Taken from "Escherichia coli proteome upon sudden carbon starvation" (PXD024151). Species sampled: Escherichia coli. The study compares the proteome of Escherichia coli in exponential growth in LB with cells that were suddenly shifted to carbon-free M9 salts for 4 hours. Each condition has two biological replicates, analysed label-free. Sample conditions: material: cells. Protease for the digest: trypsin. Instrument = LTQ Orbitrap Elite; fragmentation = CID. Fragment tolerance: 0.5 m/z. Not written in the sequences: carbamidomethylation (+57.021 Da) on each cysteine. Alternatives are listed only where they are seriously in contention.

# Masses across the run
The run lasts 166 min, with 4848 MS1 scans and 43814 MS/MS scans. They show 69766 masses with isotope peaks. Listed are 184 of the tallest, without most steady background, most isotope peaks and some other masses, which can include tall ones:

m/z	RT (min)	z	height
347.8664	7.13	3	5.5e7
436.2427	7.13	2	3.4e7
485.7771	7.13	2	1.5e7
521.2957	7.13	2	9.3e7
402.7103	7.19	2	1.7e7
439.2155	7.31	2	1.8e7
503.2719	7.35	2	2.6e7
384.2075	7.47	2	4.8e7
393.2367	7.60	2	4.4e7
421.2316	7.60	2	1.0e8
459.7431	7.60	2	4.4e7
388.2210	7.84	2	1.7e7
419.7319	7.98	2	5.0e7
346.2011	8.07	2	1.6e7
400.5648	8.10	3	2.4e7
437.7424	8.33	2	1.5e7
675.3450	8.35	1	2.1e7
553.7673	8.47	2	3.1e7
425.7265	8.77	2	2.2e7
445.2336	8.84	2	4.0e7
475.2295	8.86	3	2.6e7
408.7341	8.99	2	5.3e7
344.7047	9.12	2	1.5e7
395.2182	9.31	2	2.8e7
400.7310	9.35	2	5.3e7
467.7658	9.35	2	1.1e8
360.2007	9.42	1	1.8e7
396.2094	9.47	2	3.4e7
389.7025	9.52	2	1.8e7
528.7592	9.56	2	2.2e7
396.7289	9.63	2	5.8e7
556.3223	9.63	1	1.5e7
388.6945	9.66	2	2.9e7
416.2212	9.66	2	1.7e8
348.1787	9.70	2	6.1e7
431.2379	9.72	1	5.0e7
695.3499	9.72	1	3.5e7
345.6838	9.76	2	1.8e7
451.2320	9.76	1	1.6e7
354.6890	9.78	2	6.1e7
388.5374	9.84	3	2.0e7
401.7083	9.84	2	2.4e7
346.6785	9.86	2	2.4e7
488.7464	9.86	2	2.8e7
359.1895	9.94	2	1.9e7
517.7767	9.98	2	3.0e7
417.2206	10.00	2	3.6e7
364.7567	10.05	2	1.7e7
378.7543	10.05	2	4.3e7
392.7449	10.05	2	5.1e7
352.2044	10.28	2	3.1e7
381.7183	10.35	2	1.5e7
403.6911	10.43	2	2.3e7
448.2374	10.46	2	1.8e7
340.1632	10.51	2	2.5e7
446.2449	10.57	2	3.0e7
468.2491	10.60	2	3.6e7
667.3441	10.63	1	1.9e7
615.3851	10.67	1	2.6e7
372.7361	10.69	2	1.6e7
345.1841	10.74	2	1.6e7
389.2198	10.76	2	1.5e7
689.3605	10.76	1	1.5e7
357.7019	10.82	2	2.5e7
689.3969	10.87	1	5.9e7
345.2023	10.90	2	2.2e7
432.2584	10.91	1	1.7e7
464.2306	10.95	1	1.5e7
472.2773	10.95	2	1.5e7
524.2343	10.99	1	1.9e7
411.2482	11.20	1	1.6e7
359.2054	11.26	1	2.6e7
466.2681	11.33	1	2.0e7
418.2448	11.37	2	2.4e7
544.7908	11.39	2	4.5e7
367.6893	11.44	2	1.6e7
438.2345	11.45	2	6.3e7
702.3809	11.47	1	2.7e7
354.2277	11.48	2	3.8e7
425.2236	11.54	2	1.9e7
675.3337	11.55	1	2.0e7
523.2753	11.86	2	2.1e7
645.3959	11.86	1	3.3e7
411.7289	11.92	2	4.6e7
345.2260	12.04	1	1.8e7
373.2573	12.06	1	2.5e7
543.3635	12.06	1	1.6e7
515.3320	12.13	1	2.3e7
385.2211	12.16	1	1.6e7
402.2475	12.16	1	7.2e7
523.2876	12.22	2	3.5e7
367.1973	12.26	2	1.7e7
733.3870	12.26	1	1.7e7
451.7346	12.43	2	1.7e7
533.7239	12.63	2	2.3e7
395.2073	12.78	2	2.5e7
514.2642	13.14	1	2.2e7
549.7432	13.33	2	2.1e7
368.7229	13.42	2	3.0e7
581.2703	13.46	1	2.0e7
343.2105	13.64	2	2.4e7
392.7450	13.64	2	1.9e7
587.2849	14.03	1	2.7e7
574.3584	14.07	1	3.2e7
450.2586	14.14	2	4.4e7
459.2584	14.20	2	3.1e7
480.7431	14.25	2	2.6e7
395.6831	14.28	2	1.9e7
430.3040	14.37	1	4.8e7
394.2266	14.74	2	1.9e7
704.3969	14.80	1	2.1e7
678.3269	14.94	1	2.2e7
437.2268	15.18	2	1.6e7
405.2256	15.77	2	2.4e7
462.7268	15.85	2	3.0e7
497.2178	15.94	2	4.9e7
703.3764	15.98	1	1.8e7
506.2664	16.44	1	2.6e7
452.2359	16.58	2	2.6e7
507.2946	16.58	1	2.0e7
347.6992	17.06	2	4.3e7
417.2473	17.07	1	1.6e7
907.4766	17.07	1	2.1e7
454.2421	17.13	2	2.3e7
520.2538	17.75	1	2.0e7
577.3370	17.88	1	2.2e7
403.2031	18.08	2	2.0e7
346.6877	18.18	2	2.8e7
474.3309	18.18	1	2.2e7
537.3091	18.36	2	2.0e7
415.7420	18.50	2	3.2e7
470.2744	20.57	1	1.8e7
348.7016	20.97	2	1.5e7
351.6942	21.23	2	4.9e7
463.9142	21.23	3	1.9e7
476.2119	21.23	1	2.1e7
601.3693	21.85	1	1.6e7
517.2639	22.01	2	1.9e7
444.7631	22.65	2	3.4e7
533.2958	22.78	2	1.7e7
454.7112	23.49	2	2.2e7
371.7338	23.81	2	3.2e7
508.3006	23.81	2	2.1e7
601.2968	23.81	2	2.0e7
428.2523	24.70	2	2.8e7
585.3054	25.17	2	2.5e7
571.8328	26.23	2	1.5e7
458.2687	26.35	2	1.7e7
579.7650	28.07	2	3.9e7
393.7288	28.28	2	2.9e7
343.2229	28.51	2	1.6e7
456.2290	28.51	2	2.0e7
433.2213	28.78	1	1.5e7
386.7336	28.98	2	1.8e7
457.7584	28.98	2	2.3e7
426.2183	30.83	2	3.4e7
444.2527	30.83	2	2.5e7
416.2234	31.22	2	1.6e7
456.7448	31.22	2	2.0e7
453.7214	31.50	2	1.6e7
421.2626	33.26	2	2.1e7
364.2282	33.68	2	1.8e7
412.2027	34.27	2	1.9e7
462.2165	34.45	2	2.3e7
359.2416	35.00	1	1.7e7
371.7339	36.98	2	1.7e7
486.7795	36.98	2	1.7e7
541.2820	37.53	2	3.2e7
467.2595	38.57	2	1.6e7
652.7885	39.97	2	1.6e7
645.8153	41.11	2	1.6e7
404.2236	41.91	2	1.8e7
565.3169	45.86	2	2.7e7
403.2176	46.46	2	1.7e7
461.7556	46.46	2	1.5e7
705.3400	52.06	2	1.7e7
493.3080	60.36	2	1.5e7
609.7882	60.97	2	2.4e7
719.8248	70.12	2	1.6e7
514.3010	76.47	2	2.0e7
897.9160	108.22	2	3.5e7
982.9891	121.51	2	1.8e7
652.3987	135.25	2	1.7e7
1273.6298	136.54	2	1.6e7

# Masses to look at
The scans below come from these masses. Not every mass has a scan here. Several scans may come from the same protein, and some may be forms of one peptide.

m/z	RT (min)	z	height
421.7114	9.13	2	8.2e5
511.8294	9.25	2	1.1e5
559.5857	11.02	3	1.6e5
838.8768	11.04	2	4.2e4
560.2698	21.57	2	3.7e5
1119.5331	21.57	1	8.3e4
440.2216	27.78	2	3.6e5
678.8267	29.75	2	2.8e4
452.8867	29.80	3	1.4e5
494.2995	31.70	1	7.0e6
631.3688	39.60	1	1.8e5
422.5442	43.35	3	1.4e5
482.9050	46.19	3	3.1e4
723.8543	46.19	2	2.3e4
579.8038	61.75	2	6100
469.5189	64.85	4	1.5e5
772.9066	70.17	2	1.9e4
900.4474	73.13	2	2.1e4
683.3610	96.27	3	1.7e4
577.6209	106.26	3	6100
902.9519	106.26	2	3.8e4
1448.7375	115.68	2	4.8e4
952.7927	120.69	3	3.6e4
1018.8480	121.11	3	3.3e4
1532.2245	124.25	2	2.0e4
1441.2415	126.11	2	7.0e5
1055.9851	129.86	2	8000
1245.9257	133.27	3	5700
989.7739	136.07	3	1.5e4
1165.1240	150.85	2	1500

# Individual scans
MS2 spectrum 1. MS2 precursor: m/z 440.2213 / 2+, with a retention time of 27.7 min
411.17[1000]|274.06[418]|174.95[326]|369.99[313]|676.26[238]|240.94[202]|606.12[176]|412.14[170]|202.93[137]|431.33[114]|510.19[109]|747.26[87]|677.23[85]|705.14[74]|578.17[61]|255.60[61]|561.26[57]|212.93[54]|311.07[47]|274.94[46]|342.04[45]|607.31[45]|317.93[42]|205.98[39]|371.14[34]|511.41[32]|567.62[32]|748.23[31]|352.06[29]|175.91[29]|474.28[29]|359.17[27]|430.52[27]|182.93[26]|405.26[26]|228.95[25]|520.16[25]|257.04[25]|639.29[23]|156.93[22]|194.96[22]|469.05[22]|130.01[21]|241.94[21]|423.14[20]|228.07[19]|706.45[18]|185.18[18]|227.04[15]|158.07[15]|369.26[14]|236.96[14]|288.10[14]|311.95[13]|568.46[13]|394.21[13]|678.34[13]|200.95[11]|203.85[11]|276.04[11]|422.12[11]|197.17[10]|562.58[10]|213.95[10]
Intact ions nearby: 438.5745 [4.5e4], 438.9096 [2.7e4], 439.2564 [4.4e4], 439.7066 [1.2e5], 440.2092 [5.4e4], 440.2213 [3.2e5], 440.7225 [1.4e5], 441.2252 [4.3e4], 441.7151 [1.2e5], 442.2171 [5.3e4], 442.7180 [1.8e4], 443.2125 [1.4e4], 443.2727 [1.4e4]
Annotated peaks: 174.95 y1+, 274.06 y2+, 411.17 y3+, 510.19 y4+, 255.60 y4++, 639.29 y5+, 240.94 b2+, 369.99 b3+, 469.05 b4+, 606.12 b5+, 705.14 b6+, 156.93 y1-H2O+, 257.04 y2-NH3+, 352.06 b3-H2O+, 212.93 a2+, 342.04 a3+, 578.17 a5+, 431.33 precursor-H2O++, 371.14 b3+ 13C, 412.14 y3+ 13C, 607.31 b5+ 13C
Peptide: [Gln->pyro-Glu]-QEEVHVR
Probability: 99%
Source protein: Biotin carboxylase (accC, Q8X9B6)

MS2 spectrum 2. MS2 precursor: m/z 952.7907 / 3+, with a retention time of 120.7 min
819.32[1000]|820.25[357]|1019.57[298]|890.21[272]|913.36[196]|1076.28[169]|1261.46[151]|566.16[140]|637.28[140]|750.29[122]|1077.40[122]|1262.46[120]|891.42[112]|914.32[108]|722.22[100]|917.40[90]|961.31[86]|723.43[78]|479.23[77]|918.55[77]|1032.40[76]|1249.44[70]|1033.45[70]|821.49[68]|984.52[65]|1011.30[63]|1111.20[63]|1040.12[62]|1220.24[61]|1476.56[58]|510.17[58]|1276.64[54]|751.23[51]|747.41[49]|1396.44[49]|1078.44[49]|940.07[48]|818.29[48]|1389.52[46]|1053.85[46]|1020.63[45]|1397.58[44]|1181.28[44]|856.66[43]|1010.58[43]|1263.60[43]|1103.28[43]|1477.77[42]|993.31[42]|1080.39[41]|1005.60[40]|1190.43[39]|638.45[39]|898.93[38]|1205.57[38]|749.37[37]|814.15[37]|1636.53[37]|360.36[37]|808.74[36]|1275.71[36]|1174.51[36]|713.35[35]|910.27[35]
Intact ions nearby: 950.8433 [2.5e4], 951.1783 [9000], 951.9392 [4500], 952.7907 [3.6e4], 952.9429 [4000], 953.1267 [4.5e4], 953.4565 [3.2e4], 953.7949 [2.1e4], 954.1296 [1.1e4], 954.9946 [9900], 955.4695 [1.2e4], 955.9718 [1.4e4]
Annotated peaks: 479.23 y4+, 566.16 y5+, 637.28 y6+, 750.29 y7+, 913.36 y8+, 1076.28 y9+, 1261.46 y11+, 1389.52 y12+, 1476.56 y13+, 818.29 b8+, 917.40 b9+, 1053.85 b19++, 961.31 y17-H2O++, 638.45 y6+ 13C, 751.23 y7+ 13C, 914.32 y8+ 13C, 1077.40 y9+ 13C, 1262.46 y11+ 13C
Peptide: DSGKPVYAVGENYSQGQYYLASFANK
Probability: 99%
Source protein: Protease 4 (sppA, P08395)

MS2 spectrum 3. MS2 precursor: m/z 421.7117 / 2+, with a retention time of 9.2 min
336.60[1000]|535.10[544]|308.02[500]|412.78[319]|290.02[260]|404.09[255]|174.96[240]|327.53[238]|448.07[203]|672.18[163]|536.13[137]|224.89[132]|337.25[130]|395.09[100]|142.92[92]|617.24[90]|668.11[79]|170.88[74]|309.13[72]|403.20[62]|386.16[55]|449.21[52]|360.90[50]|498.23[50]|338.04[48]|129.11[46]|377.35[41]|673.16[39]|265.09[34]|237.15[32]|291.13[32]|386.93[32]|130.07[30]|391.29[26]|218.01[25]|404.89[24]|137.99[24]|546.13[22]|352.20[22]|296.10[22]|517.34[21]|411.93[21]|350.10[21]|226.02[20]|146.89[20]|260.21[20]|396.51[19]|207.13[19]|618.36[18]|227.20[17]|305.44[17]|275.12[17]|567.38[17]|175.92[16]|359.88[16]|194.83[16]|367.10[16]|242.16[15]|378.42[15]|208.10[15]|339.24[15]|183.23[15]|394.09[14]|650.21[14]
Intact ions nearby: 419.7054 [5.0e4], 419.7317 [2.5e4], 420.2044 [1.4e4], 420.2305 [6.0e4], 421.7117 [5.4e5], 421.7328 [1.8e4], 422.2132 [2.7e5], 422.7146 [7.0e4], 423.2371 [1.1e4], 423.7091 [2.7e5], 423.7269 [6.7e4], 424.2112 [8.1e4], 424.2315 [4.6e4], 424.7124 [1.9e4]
Annotated peaks: 174.96 y1+, 448.07 y4+, 535.10 y5+, 672.18 y6+, 336.60 y6++, 170.88 b2+, 308.02 b3+, 395.09 b4+, 668.11 b7+, 327.53 y6-H2O++, 142.92 a2+, 290.02 y2+ or b3-H2O+, 412.78 precursor-H2O++, 449.21 y4+ 13C, 536.13 y5+ 13C, 673.16 y6+ 13C
Peptide: AVHSSADR
Probability: 99%
Source protein: Biotin carboxylase (accC, Q8X9B6)

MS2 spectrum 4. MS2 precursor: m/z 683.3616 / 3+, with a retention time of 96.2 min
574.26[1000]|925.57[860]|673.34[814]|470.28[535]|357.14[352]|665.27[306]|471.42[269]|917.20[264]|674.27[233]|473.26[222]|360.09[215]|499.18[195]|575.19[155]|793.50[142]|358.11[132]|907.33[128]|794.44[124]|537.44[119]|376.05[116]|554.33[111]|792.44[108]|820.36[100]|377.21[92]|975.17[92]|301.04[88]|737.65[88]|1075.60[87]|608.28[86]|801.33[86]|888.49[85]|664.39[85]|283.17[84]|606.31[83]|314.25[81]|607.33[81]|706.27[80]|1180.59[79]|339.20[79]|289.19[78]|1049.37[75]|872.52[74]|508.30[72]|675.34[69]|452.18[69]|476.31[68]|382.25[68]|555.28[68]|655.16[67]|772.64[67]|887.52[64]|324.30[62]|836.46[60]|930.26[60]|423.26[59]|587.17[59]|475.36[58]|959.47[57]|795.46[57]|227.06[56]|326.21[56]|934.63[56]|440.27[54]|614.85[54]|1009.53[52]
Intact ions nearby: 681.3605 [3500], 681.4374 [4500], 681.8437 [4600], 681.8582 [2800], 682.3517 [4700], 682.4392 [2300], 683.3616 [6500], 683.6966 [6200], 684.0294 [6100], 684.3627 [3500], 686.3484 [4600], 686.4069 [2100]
Annotated peaks: 289.19 y2+, 360.09 y3+, 473.26 y4+, 574.26 y5+, 673.34 y6+, 820.36 y7+, 1049.37 y9+, 925.57 y16++, 975.17 y17++, 499.18 b5+, 614.85 b11++, 737.65 b13++, 706.27 b7-H2O+, 575.19 y5+ 13C, 674.27 y6+ 13C
Peptide: VVDGKPQFQDNFVTLANR
Probability: 99%
Source protein: Phosphoethanolamine transferase OpgE (opgE, P75785)

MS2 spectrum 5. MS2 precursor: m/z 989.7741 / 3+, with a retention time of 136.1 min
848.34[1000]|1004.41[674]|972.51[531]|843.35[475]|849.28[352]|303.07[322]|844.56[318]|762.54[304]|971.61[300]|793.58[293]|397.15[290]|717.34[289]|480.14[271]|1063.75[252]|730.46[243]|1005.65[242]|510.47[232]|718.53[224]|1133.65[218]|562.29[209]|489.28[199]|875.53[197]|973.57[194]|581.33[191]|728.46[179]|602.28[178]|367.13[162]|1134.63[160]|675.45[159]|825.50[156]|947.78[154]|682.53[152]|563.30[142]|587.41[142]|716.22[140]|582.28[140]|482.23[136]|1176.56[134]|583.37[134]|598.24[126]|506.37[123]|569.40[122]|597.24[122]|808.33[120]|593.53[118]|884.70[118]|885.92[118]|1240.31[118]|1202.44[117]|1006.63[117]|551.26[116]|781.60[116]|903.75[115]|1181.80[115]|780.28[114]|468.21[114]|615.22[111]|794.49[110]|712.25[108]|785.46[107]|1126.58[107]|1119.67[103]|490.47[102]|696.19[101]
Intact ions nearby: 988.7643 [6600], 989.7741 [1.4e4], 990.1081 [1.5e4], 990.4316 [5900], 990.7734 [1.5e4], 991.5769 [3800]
Annotated peaks: 303.07 y2+, 489.28 y4+, 602.28 y5+, 717.34 y6+, 848.34 y7+, 1004.41 y9+, 1133.65 y10+, 1119.67 y19++, 843.35 b8+, 1202.44 b11+, 1240.31 b22++, 712.25 b7-H2O+, 730.46 b13++ or b7+, 849.28 y7+ 13C, 1134.63 y10+ 13C
Peptide: DSGQNDLIDEDTRDM[Oxidation]LEGVMDIADQR
Probability: 90%
Source protein: Magnesium and cobalt efflux protein CorC (corC, P0AE80)

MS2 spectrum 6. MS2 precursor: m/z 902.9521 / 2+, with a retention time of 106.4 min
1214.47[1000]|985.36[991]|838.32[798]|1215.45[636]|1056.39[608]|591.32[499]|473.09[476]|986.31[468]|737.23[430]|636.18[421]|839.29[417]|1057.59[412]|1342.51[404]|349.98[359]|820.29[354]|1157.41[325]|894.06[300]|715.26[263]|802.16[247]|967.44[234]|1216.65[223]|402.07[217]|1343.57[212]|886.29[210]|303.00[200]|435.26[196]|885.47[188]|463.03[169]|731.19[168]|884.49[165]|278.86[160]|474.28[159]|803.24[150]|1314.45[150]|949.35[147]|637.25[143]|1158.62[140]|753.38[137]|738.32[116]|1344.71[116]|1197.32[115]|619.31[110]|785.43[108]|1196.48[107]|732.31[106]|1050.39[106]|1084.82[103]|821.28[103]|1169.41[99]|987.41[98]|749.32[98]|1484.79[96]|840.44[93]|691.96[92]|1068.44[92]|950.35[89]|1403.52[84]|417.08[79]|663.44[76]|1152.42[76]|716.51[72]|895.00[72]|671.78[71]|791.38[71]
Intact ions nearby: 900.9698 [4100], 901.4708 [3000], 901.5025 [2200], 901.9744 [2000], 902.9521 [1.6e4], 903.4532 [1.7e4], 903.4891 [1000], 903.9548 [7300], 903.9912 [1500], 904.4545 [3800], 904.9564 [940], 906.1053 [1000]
Annotated peaks: 303.00 y2+, 402.07 y3+, 473.09 y4+, 636.18 y5+, 737.23 y6+, 838.32 y7+, 985.36 y8+, 1056.39 y9+, 1157.41 y10+, 1214.47 y11+, 1342.51 y12+, 671.78 y12++, 278.86 b2+, 349.98 b3+, 463.03 b4+, 591.32 b5+, 749.32 b7+, 820.29 b8+, 1068.44 b10+, 1169.41 b11+, 1403.52 b13+, 1196.48 y11-H2O+, 731.19 b7-H2O+, 802.16 b8-H2O+, 949.35 b9-H2O+, 1050.39 b10-H2O+, 1152.42 b11-NH3+, 1314.45 b12-H2O+, 967.44 b9+ or y8-H2O+, 894.06 precursor-H2O++, 474.28 y4+ 13C, 637.25 y5+ 13C, 738.32 y6+ 13C, 839.29 y7+ 13C, 950.35 b9-H2O+ 13C, 986.31 y8+ 13C, 1215.45 y11+ 13C, 1343.57 y12+ 13C
Peptide: YDALQGTAFTTYAVQR
Probability: 99%
Source protein: RNA polymerase sigma factor FliA (fliA, P0AEM8)

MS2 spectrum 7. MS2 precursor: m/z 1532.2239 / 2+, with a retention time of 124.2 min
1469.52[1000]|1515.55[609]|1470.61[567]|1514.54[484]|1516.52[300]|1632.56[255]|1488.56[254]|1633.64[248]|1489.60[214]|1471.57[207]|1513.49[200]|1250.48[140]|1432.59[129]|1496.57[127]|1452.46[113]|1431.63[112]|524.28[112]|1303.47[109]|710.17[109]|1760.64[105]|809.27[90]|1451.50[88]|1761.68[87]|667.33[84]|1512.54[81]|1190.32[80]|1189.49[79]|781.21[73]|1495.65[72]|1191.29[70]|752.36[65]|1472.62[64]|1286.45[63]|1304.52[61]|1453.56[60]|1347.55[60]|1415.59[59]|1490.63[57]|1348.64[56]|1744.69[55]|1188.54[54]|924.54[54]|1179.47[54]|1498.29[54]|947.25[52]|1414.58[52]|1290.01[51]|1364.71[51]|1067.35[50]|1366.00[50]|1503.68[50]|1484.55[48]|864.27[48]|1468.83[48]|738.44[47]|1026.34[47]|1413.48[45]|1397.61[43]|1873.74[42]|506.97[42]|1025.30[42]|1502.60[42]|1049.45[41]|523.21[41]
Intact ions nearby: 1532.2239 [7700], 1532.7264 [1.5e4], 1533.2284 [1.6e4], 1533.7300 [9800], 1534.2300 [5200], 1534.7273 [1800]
Annotated peaks: 667.33 y6+, 738.44 y7+, 809.27 y8+, 924.54 y9+, 1025.30 y10+, 1188.54 y11+, 1632.56 y15+, 1760.64 y16+, 1873.74 y17+, 947.25 b9+, 1190.32 b11+, 1303.47 b12+, 1431.63 b13+, 1515.55 y14-H2O+, 1286.45 b12-NH3+, 1413.48 b13-H2O+, 1414.58 b13-NH3+, 1512.54 b14-H2O+, 1513.49 b14-NH3+, 1502.60 a14+, 1191.29 b11+ 13C, 1304.52 b12+ 13C, 1516.52 y14-H2O+ 13C, 1633.64 y15+ 13C, 1761.68 y16+ 13C
Peptide: DAYVLAEGQNELQVPM[Oxidation]TYTDAAGNTFTK
Probability: 90%
Source protein: Membrane protein insertase YidC (yidC, P25714)

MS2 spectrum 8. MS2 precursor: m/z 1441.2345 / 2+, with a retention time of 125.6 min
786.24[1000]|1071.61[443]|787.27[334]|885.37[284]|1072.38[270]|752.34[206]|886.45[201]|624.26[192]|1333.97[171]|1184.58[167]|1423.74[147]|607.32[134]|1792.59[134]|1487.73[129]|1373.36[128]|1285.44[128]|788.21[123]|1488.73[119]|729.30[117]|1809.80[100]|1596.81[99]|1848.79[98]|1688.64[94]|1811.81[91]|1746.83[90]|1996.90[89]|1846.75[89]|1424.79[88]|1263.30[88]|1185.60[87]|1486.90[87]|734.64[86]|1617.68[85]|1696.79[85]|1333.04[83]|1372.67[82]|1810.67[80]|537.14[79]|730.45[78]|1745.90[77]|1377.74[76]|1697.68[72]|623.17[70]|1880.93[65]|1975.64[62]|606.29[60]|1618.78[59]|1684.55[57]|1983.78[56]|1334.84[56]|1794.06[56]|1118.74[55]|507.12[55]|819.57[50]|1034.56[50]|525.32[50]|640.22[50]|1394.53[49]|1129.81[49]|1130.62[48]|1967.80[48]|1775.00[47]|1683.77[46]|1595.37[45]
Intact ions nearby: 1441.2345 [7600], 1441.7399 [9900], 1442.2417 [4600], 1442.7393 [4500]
Annotated peaks: 729.30 y6+, 786.24 y7+, 885.37 y8+, 1071.61 y9+, 1184.58 y10+, 1372.67 y12+, 1487.73 y13+, 1746.83 y16+, 1129.81 y21++, 1333.97 y25++, 525.32 b5+, 624.26 b6+, 752.34 b7+, 1034.56 b10+, 1394.53 b14+, 1596.81 b16+, 1996.90 b19+, 507.12 b5-H2O+, 606.29 b6-H2O+, 607.32 b6-NH3+, 1118.74 b11-NH3+, 1377.74 b14-NH3+, 1285.44 y11+ or y24++, 787.27 y7+ 13C, 886.45 y8+ 13C, 1185.60 y10+ 13C, 1488.73 y13+ 13C
Peptide: SQPVLVQPGQTGAMN[Deamidated]STLWVGPEIQDK
Probability: 85%
Runners-up: SQPVLVQPGQ[Deamidated]TGAMNSTLWVGPEIQDK, probability 10%
Same sequence; the site is what is uncertain.
Source protein: Membrane protein insertase YidC (yidC, P25714)

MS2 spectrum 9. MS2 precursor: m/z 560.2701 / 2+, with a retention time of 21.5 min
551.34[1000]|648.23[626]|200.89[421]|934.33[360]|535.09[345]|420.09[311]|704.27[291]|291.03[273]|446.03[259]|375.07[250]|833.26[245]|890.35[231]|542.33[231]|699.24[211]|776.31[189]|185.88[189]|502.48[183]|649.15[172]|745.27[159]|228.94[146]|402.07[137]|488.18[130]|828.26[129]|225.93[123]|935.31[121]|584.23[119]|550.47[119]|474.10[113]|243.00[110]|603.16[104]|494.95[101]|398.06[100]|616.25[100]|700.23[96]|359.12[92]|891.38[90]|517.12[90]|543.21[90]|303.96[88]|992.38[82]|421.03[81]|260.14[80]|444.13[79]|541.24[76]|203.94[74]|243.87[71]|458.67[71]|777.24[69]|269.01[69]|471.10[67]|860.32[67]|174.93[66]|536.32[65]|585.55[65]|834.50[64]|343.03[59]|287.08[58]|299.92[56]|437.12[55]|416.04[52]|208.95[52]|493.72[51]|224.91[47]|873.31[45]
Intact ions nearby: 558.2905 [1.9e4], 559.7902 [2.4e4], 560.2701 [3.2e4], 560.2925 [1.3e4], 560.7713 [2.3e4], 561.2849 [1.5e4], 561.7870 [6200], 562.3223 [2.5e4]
Annotated peaks: 174.93 y1+, 303.96 y2+, 375.07 y3+, 474.10 y4+, 603.16 y5+, 704.27 y6+, 833.26 y7+, 934.33 y8+, 185.88 b2+, 416.04 b4+, 517.12 b5+, 745.27 b7+, 458.67 y8-H2O++, 269.01 b3-H2O+, 398.06 b4-H2O+, 551.34 precursor-H2O++, 935.31 y8+ 13C
Peptide: NATETEVAER
Probability: 99%
Source protein: RNA polymerase sigma factor FliA (fliA, P0AEM8)

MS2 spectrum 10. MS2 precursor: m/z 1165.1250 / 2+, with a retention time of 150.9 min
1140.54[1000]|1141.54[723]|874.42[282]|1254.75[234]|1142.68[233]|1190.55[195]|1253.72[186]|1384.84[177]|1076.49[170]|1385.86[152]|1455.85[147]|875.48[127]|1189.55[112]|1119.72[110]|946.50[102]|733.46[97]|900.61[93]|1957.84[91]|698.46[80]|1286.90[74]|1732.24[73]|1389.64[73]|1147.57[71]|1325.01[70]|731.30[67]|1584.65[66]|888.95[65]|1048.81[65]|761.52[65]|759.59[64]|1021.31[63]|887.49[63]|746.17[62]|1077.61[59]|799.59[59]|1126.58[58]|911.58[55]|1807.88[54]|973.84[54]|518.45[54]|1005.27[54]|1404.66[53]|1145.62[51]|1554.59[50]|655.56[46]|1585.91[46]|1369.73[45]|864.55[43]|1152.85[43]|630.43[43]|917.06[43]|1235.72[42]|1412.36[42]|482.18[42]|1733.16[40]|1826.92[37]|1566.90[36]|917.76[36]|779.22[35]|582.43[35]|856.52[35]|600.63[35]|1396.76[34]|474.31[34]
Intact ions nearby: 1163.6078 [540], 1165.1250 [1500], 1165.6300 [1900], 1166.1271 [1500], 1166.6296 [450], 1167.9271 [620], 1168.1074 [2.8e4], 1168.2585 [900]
Annotated peaks: 875.48 y9+, 1140.54 y12+, 1253.72 y13+, 1384.84 y14+, 1455.85 y15+, 874.42 b8+, 1076.49 b10+, 1189.55 b11+, 1235.72 y13-H2O+, 1566.90 y16-NH3+, 856.52 b8-H2O+, 1807.88 b18-NH3+, 1077.61 b10+ 13C, 1141.54 y12+ 13C, 1385.86 y14+ 13C
Peptide: AMLPDAFQAMLPAPLASVASTVK
Probability: 90%
Source protein: Protease 4 (sppA, P08395)

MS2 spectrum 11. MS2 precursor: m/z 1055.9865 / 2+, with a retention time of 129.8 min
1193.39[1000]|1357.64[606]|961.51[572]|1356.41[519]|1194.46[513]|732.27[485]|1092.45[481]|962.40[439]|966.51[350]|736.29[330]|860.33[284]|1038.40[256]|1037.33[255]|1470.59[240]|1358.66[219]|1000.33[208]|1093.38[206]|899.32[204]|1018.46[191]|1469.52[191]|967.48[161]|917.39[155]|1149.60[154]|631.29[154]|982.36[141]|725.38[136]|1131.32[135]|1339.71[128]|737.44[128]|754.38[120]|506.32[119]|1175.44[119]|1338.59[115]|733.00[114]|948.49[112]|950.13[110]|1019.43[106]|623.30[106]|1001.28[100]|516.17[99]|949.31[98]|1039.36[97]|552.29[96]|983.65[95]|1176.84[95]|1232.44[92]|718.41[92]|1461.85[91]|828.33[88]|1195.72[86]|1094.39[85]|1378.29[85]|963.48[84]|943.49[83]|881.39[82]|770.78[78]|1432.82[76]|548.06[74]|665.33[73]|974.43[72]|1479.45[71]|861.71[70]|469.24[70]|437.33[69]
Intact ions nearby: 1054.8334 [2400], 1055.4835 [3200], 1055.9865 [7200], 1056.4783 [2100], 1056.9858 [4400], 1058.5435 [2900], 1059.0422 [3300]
Annotated peaks: 516.17 y4+, 631.29 y5+, 732.27 y6+, 860.33 y7+, 961.51 y8+, 1092.45 y9+, 1193.39 y10+, 1356.41 y11+, 1469.52 y12+, 754.38 b6+, 917.39 b7+, 1018.46 b8+, 1378.29 b11+, 1479.45 b12+, 943.49 y8-H2O+, 1175.44 y10-H2O+, 1338.59 y11-H2O+, 623.30 b5-H2O+, 736.29 b6-H2O+, 899.32 b7-H2O+, 1000.33 b8-H2O+, 1131.32 b9-H2O+, 1232.44 b10-H2O+, 737.44 b6-H2O+ 13C, 962.40 y8+ 13C, 1001.28 b8-H2O+ 13C, 1019.43 b8+ 13C, 1093.38 y9+ 13C, 1194.46 y10+ 13C
Peptide: ETSCYLYTMTQTDDLLR with an M+1 precursor
Probability: 99%
Source protein: Phosphoethanolamine transferase OpgE (opgE, P75785)

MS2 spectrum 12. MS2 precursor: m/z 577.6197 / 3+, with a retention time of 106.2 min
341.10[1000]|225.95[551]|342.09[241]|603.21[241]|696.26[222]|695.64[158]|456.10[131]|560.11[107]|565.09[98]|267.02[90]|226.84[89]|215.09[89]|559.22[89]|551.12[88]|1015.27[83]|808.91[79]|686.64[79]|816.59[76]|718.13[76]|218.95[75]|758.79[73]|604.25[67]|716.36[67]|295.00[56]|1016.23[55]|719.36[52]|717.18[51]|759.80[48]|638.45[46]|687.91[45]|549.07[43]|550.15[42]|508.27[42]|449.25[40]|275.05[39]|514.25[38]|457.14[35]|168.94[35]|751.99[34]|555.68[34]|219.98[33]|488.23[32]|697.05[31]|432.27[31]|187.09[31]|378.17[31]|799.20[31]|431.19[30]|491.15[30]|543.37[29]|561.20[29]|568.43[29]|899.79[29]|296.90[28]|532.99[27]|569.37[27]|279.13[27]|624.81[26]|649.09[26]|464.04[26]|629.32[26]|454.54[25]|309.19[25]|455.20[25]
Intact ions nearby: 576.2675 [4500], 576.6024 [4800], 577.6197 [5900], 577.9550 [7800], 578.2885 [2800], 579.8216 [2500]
Annotated peaks: 341.10 y3+, 456.10 y4+, 603.21 y5+, 716.36 y6+, 758.79 y13++, 215.09 b2+, 378.17 b3+, 1015.27 b9+, 508.27 b9++, 565.09 b10++, 696.26 b12++, 225.95 y2-H2O+, 187.09 a2+, 457.14 y4+ 13C, 604.25 y5+ 13C, 1016.23 b9+ 13C
Peptide: VDYNHLGTDIFDPKP
Probability: 99%
Source protein: Phosphoethanolamine transferase OpgE (opgE, P75785)

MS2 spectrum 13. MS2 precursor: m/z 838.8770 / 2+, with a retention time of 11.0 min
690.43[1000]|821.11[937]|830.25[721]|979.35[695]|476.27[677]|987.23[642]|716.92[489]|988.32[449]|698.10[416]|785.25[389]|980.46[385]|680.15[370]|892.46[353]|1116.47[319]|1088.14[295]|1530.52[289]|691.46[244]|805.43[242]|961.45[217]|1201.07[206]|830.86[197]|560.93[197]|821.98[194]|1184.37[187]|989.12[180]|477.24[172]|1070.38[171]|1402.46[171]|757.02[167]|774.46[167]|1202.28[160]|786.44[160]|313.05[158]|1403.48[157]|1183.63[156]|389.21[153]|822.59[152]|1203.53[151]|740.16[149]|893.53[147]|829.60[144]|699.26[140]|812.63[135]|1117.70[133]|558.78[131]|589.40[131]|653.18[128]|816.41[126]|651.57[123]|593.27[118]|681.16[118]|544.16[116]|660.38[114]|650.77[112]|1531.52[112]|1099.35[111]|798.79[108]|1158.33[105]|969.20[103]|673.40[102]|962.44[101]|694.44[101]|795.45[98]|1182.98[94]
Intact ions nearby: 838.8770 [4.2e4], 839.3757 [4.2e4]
Annotated peaks: 389.21 y3+, 476.27 y4+, 589.40 y5+, 690.43 y6+, 805.43 y7+, 892.46 y8+, 979.35 y9+, 1116.47 y10+, 558.78 y10++, 716.92 y13++, 774.46 y14++, 560.93 b5+, 698.10 b6+, 785.25 b7+, 987.23 b9+, 1088.14 b10+, 1402.46 b13+, 1530.52 b14+, 961.45 y9-H2O+, 1099.35 y10-NH3+, 544.16 b5-NH3+, 680.15 b6-H2O+, 969.20 b9-H2O+, 1070.38 b10-H2O+, 1184.37 b11-NH3+, 830.25 precursor-H2O++, 477.24 y4+ 13C, 691.46 y6+ 13C, 699.26 b6+ 13C, 786.44 b7+ 13C, 893.53 y8+ 13C, 962.44 y9-H2O+ 13C, 980.46 y9+ 13C, 988.32 b9+ 13C, 1403.48 b13+ 13C, 1531.52 b14+ 13C
Peptide: [Acetyl]-SDDNSHSSDTISNKK
Probability: 99%
Source protein: Magnesium and cobalt efflux protein CorC (corC, P0AE80)

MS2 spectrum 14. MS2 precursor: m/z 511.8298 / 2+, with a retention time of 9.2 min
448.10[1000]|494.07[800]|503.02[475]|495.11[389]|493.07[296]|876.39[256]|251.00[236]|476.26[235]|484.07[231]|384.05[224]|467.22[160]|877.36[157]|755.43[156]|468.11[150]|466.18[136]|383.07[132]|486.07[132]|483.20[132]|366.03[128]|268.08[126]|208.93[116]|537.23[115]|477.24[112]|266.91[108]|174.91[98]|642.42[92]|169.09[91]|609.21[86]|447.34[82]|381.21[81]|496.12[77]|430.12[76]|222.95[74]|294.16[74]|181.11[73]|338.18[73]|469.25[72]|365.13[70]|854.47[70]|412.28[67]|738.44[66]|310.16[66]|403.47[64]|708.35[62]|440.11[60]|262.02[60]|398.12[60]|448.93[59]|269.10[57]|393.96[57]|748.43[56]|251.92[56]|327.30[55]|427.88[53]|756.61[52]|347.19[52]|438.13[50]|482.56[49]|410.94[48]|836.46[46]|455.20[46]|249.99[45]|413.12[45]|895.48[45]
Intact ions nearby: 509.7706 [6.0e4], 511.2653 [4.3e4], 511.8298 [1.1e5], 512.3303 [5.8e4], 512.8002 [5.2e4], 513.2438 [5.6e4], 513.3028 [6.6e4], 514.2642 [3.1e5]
Annotated peaks: 486.07 y4+, 642.42 y5+, 755.43 y6+, 854.47 y7+, 476.26 y8++, 169.09 b2+, 268.08 b3+, 381.21 b4+, 537.23 b5+, 748.43 b7+, 876.39 b8+, 738.44 y6-NH3+, 836.46 y7-H2O+, 249.99 b3-H2O+, 503.02 precursor-H2O++, 756.61 y6+ 13C, 877.36 b8+ 13C
Peptide: APVIRPNKK
Probability: 99%
Source protein: Transcription antitermination protein NusB (nusB, P0A782)

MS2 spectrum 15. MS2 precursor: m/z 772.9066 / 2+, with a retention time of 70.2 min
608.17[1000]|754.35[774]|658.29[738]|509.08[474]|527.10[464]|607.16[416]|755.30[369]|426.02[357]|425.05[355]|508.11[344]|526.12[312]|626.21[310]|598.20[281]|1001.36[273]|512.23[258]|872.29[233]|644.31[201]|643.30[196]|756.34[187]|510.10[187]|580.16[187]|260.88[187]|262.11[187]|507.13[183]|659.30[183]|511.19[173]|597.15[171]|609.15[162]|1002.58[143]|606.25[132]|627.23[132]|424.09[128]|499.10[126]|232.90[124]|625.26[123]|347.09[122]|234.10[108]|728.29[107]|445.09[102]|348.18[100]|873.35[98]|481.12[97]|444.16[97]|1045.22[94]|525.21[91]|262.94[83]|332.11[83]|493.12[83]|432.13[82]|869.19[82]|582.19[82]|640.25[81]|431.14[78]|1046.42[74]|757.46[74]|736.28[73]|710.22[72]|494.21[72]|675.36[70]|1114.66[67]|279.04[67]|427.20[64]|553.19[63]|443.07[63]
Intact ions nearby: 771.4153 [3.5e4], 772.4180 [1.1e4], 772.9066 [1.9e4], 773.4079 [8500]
Annotated peaks: 432.13 y3+, 658.29 y5+, 872.29 y7+, 1001.36 y8+, 1114.66 y9+, 431.14 b4+, 640.25 y5-H2O+, 526.12 b5-H2O+, 869.19 b8-H2O+, 332.11 a3+, 659.30 y5+ 13C, 873.35 y7+ 13C
Peptide: VMEAIETLPEREK
Probability: 60%
Source protein: RNA polymerase sigma factor FliA (fliA, P0AEM8), if the peptide is right

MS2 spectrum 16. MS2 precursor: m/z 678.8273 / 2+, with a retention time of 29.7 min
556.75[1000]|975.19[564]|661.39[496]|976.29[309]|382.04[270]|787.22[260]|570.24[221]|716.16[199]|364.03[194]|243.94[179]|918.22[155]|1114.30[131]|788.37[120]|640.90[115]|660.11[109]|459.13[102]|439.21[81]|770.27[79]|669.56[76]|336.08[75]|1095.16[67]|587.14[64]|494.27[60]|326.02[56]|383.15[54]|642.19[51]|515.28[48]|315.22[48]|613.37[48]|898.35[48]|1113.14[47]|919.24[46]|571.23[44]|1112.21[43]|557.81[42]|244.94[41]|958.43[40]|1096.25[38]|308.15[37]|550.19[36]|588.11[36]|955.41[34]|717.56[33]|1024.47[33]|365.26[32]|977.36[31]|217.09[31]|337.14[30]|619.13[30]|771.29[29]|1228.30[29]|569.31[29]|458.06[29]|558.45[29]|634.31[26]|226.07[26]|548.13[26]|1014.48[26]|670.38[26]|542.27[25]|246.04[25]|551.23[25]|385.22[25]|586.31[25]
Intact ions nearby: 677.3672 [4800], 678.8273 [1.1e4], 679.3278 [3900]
Annotated peaks: 243.94 y2+, 315.22 y3+, 459.13 y5+, 587.14 y6+, 716.16 y7+, 787.22 y8+, 918.22 y9+, 975.19 y10+, 1112.21 y11+, 556.75 y11++, 382.04 b3+, 439.21 b4+, 570.24 b5+, 640.90 b6+, 898.35 b8+, 955.41 b9+, 226.07 y2-H2O+, 364.03 b3-H2O+, 217.09 a2+, 383.15 b3+ 13C, 571.23 b5+ 13C, 788.37 y8+ 13C, 919.24 y9+ 13C, 976.29 y10+ 13C
Peptide: MLHGMAEQGSAPK
Probability: 99%
Source protein: Proline-specific permease ProY (proY, P0AAE4)

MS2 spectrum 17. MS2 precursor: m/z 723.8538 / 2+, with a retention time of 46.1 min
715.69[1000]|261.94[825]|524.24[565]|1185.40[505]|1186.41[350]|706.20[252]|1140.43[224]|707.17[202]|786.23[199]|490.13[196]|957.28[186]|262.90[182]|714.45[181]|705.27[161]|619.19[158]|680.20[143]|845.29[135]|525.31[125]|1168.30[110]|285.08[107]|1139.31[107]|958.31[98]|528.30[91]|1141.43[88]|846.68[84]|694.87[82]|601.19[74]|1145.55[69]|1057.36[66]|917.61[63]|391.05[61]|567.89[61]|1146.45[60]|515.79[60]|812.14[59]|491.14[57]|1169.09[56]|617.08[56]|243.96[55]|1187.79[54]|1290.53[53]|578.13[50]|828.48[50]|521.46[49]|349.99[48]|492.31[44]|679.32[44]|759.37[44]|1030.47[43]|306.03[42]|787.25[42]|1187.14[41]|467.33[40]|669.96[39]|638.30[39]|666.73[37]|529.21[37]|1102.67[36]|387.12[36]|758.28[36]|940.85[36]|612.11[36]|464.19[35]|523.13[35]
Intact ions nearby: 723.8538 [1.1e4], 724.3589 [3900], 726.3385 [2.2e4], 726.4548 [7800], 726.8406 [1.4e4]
Annotated peaks: 261.94 y2+, 391.05 y3+, 490.13 y4+, 619.19 y5+, 524.24 y9++, 666.73 y12++, 285.08 b3+, 957.28 b9+, 1185.40 b11+, 243.96 y2-H2O+, 601.19 y5-H2O+, 758.28 y6-NH3+, 845.29 y7-NH3+, 1030.47 y9-NH3+, 715.69 precursor-NH3++, 491.14 y4+ 13C, 958.31 b9+ 13C, 1186.41 b11+ 13C
Peptide: NAVDNASREVESR
Probability: 99%
Source protein: Nucleotide-binding protein YajQ (yajQ, P0A8E9)

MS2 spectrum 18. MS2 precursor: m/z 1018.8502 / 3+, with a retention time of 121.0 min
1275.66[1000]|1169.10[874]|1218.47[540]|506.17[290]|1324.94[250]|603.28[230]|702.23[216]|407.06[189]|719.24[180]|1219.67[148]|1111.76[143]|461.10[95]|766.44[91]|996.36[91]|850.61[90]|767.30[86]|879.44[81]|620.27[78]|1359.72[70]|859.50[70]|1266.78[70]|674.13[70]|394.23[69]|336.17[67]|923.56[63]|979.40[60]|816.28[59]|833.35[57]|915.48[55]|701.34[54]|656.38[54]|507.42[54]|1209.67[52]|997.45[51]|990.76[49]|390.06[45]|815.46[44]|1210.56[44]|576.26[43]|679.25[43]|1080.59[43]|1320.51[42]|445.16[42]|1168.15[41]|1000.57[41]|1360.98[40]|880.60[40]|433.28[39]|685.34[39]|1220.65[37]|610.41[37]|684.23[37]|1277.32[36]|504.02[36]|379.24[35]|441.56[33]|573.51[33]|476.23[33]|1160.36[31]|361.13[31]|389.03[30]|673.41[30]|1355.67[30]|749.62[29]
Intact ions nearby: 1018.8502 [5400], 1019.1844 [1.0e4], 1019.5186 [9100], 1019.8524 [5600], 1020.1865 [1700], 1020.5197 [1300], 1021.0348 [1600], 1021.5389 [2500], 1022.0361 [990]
Annotated peaks: 445.16 y4+, 679.25 y6+, 766.44 y7+, 879.44 y8+, 859.50 y16++, 923.56 y17++, 1111.76 y20++, 1169.10 y21++, 336.17 b3+, 407.06 b4+, 506.17 b5+, 620.27 b6+, 719.24 b7+, 833.35 b8+, 996.36 b9+, 603.28 b6-NH3+, 701.34 b7-H2O+, 702.23 b7-NH3+, 816.28 b8-NH3+, 979.40 b9-NH3+, 1320.51 b12-NH3+, 850.61 y23+++ or y16-H2O++, 1218.47 y22++ or y11+, 1324.94 y24++ or b25-H2O++, 880.60 y8+ 13C, 997.45 b9+ 13C
Peptide: GDYAVNVNYNVQNAGEKPLEISSFGQLK
Probability: 99%
Source protein: Membrane protein insertase YidC (yidC, P25714)

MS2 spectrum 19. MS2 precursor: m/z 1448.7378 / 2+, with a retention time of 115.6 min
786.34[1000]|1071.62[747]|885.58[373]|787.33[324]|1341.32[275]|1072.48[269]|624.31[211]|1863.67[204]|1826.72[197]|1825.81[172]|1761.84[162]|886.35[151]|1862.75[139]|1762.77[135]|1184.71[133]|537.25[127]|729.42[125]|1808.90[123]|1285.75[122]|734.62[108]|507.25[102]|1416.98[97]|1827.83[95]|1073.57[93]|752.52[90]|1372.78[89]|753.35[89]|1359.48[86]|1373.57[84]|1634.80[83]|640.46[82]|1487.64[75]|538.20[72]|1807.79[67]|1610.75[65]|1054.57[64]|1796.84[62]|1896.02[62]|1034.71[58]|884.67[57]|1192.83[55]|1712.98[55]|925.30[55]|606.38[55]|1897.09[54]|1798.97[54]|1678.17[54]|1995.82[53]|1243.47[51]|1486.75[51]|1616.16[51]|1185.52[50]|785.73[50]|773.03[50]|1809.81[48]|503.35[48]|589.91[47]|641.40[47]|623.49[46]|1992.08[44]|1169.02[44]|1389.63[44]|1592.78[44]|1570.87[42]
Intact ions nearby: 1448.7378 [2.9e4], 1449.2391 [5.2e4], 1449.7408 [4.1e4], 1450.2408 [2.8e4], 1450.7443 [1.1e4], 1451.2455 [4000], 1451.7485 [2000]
Compared with scan 8, this peptide measures about 15.01 Da heavier. The peaks in common include scan 8's b7+, b10+, y6+, y7+, y8+, y9+, y10+ and y12+. Moved by the same mass, divided by the ion's charge: scan 8's y16+ to 1761.84, y25++ to 1341.32.
Annotated peaks: 503.35 y4+, 729.42 y6+, 786.34 y7+, 885.58 y8+, 1071.62 y9+, 1184.71 y10+, 1285.75 y11+, 1372.78 y12+, 1486.75 y13+, 1761.84 y16+, 1862.75 y17+, 1243.47 y23++, 1341.32 y25++, 624.31 b6+, 752.52 b7+, 1034.71 b10+, 1192.83 b12+, 1712.98 b17+, 1825.81 b18+, 1054.57 y9-NH3+, 507.25 b5-H2O+, 606.38 b6-H2O+, 734.62 b7-H2O+, 1807.79 b18-H2O+, 1808.90 b18-NH3+, 787.33 y7+ 13C, 1072.48 y9+ 13C, 1185.52 y10+ 13C, 1762.77 y16+ 13C, 1809.81 b18-NH3+ 13C, 1826.72 b18+ 13C
Peptide: SQPVLVQPGQTGAM[Oxidation]NSTLWVGPEIQDK
Probability: 99%
Source protein: Membrane protein insertase YidC (yidC, P25714)

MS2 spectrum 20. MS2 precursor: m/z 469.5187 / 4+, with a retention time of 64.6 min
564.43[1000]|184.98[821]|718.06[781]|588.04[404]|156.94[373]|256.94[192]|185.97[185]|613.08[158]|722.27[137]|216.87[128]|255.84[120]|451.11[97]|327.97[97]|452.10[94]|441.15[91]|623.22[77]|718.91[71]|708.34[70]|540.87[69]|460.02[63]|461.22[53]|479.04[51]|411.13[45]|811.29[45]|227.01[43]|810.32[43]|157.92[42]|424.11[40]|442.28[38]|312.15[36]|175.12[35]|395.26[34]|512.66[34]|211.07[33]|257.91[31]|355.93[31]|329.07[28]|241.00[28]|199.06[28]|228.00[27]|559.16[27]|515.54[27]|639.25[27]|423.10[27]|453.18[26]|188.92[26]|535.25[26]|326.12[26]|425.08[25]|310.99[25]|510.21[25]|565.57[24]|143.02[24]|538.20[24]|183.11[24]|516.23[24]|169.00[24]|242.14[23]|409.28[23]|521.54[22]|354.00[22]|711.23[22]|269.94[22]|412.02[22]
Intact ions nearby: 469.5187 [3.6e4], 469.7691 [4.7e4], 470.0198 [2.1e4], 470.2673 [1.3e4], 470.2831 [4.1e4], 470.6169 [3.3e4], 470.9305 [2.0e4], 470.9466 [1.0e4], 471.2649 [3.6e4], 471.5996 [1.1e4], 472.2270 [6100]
Relative to scan 1, the neutral mass is about 995.62 Da heavier. The peaks in common include that scan's y1+, y3+ and y5+.
Annotated peaks: 175.12 y1+, 411.13 y3+, 639.25 y5+, 613.08 y10++, 718.06 y12++, 564.43 y15+++, 588.04 y16+++, 184.98 b2+, 441.15 b5+, 538.20 b6+, 156.94 a2+ or y1-H2O+, 255.84 y4++ or b3+
Peptide: IAAGQPLSIKQEEVHVR
Probability: 99%
Source protein: Biotin carboxylase (accC, Q8X9B6)

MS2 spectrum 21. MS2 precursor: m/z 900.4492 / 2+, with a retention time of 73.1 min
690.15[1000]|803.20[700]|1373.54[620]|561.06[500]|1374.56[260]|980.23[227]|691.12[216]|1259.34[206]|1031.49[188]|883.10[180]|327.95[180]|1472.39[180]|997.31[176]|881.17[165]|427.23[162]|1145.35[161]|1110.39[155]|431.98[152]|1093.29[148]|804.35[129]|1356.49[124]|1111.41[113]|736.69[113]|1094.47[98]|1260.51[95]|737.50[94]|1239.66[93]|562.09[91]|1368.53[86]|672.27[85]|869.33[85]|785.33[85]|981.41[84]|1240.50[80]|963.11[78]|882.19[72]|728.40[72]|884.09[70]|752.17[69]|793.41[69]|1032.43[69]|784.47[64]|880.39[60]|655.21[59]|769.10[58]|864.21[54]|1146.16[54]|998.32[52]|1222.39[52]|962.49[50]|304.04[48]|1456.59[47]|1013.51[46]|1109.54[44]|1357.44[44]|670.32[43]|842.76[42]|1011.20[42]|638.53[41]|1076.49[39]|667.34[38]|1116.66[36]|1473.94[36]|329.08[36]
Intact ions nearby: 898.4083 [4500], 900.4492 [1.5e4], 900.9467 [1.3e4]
Annotated peaks: 304.04 y2+, 431.98 y3+, 561.06 y4+, 690.15 y5+, 803.20 y6+, 1031.49 y8+, 1145.35 y9+, 1259.34 y10+, 1373.54 y11+, 1472.39 y12+, 736.69 y12++, 793.41 y13++, 842.76 y14++, 327.95 b3+, 427.23 b4+, 655.21 b6+, 769.10 b7+, 997.31 b9+, 1110.39 b10+, 1239.66 b11+, 1368.53 b12+, 672.27 y5-H2O+, 1356.49 y11-NH3+, 752.17 b7-NH3+, 880.39 b8-H2O+, 881.17 b8-NH3+, 980.23 b9-NH3+, 1093.29 b10-NH3+, 1222.39 b11-NH3+, 562.09 y4+ 13C, 691.12 y5+ 13C, 804.35 y6+ 13C, 882.19 b8-NH3+ 13C, 981.41 b9-NH3+ 13C, 998.32 b9+ 13C, 1032.43 y8+ 13C, 1094.47 b10-NH3+ 13C, 1111.41 b10+ 13C, 1146.16 y9+ 13C, 1240.50 b11+ 13C, 1260.51 y10+ 13C, 1357.44 y11-NH3+ 13C, 1374.56 y11+ 13C
Peptide: DVIVNNNEVIEEQER
Probability: 99%
Source protein: Phosphoethanolamine transferase OpgE (opgE, P75785)

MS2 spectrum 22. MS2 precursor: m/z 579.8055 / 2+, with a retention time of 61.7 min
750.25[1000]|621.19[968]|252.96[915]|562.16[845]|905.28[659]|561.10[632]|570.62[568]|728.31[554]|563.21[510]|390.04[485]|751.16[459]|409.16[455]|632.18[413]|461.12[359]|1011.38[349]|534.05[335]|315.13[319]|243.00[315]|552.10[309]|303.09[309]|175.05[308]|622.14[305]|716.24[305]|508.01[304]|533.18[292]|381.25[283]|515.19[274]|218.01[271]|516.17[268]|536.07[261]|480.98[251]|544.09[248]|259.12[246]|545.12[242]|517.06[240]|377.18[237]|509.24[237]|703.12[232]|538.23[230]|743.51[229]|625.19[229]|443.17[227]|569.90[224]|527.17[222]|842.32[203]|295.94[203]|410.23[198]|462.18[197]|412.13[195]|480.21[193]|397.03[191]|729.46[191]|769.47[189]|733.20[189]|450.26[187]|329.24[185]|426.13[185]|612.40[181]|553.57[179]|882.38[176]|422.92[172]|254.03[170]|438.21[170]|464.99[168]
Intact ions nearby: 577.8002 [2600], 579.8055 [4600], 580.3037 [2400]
Annotated peaks: 175.05 y1+, 303.09 y2+, 390.04 y3+, 461.12 y4+, 621.19 y5+, 750.25 y6+, 295.94 b3+, 409.16 b4+, 538.23 b5+, 443.17 y4-H2O+, 733.20 y6-NH3+, 570.62 precursor-H2O++, 622.14 y5+ 13C, 751.16 y6+ 13C
Peptide: [Gln->pyro-Glu]-QLALECASKR
Probability: 99%
Source protein: Anaerobic ribonucleoside-triphosphate reductase (nrdD, P28903)

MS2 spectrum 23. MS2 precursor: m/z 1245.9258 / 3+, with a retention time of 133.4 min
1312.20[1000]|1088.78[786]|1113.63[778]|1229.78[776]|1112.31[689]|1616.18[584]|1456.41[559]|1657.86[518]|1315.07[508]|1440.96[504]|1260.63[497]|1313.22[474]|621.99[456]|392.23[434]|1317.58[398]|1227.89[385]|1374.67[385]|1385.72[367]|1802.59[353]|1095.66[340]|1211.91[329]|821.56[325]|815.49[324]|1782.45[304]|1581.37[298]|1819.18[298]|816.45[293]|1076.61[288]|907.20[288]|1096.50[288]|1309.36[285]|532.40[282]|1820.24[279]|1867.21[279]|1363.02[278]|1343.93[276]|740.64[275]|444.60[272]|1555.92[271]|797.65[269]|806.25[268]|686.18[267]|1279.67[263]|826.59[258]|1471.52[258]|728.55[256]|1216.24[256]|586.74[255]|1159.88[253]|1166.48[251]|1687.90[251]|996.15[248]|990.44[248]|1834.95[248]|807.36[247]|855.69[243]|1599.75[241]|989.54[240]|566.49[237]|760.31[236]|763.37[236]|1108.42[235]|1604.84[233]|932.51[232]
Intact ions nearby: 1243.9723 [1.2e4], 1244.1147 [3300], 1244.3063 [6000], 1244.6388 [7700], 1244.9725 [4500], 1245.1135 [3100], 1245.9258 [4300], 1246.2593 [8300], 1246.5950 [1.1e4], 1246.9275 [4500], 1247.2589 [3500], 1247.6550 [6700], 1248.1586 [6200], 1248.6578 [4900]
Annotated peaks: 760.31 y7+, 932.51 y9+, 989.54 y10+, 1088.78 y11+, 1312.20 y26++, 1113.63 b12+, 1260.63 b13+, 1599.75 y16-H2O+, 1095.66 b12-H2O+, 1555.92 b17-H2O+, 1096.50 b12-H2O+ 13C
Peptide: TPADTGDSIGVVFANGAIMDGEETQGNVGGDTTAAQIR
Probability: 60%
Source protein: Protease 4 (sppA, P08395), if the peptide is right

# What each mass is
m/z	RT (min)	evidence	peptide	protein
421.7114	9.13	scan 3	AVHSSADR	accC
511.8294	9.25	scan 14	APVIRPNKK	nusB
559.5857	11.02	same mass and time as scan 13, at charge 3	[Acetyl]-SDDNSHSSDTISNKK	corC
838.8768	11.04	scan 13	[Acetyl]-SDDNSHSSDTISNKK	corC
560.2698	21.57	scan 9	NATETEVAER	fliA
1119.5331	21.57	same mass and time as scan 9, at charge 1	NATETEVAER	fliA
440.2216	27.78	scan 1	[Gln->pyro-Glu]-QEEVHVR	accC
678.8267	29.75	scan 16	MLHGMAEQGSAPK	proY
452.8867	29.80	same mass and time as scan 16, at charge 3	MLHGMAEQGSAPK	proY
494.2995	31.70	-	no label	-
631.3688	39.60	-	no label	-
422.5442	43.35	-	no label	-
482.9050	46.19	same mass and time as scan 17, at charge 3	NAVDNASREVESR	yajQ
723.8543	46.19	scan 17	NAVDNASREVESR	yajQ
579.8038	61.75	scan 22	[Gln->pyro-Glu]-QLALECASKR	nrdD
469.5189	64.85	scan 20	IAAGQPLSIKQEEVHVR	accC
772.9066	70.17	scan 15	VMEAIETLPEREK (uncertain)	fliA, if the peptide is right
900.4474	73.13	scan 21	DVIVNNNEVIEEQER	opgE
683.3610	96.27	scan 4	VVDGKPQFQDNFVTLANR	opgE
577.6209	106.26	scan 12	VDYNHLGTDIFDPKP	opgE
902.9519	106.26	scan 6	YDALQGTAFTTYAVQR	fliA
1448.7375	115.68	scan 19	SQPVLVQPGQTGAM[Oxidation]NSTLWVGPEIQDK	yidC
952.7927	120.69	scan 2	DSGKPVYAVGENYSQGQYYLASFANK	sppA
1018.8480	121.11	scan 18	GDYAVNVNYNVQNAGEKPLEISSFGQLK	yidC
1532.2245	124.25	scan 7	DAYVLAEGQNELQVPM[Oxidation]TYTDAAGNTFTK	yidC
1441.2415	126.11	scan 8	SQPVLVQPGQTGAMN[Deamidated]STLWVGPEIQDK (site uncertain)	yidC
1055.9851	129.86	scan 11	ETSCYLYTMTQTDDLLR with an M+1 precursor	opgE
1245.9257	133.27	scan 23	TPADTGDSIGVVFANGAIMDGEETQGNVGGDTTAAQIR (uncertain)	sppA, if the peptide is right
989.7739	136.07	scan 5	DSGQNDLIDEDTRDM[Oxidation]LEGVMDIADQR	corC
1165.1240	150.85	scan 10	AMLPDAFQAMLPAPLASVASTVK	sppA

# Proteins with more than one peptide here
- Scans 1, 3 and 20: 3 peptides of Biotin carboxylase (accC, Q8X9B6). These scans cover residues 30-37 and 315-331 of its 449 residues.
- Scans 2 and 10: 2 peptides of Protease 4 (sppA, P08395). These scans cover residues 143-168 and 570-592 of its 618 residues. Scan 23 may belong here too.
- Scans 4, 11, 12 and 21: 4 peptides of Phosphoethanolamine transferase OpgE (opgE, P75785). These scans cover residues 182-196, 274-291, 386-402 and 513-527 of its 527 residues.
- Scans 5 and 13: 2 peptides of Magnesium and cobalt efflux protein CorC (corC, P0AE80). These scans cover residues 2-16 and 43-68 of its 292 residues.
- Scans 6 and 9: 2 peptides of RNA polymerase sigma factor FliA (fliA, P0AEM8). These scans cover residues 59-74 and 114-123 of its 239 residues. Scan 15 may belong here too.
- Scans 7, 8, 18 and 19: 3 peptides of Membrane protein insertase YidC (yidC, P25714). These scans cover residues 136-163, 170-197 and 290-316 of its 548 residues.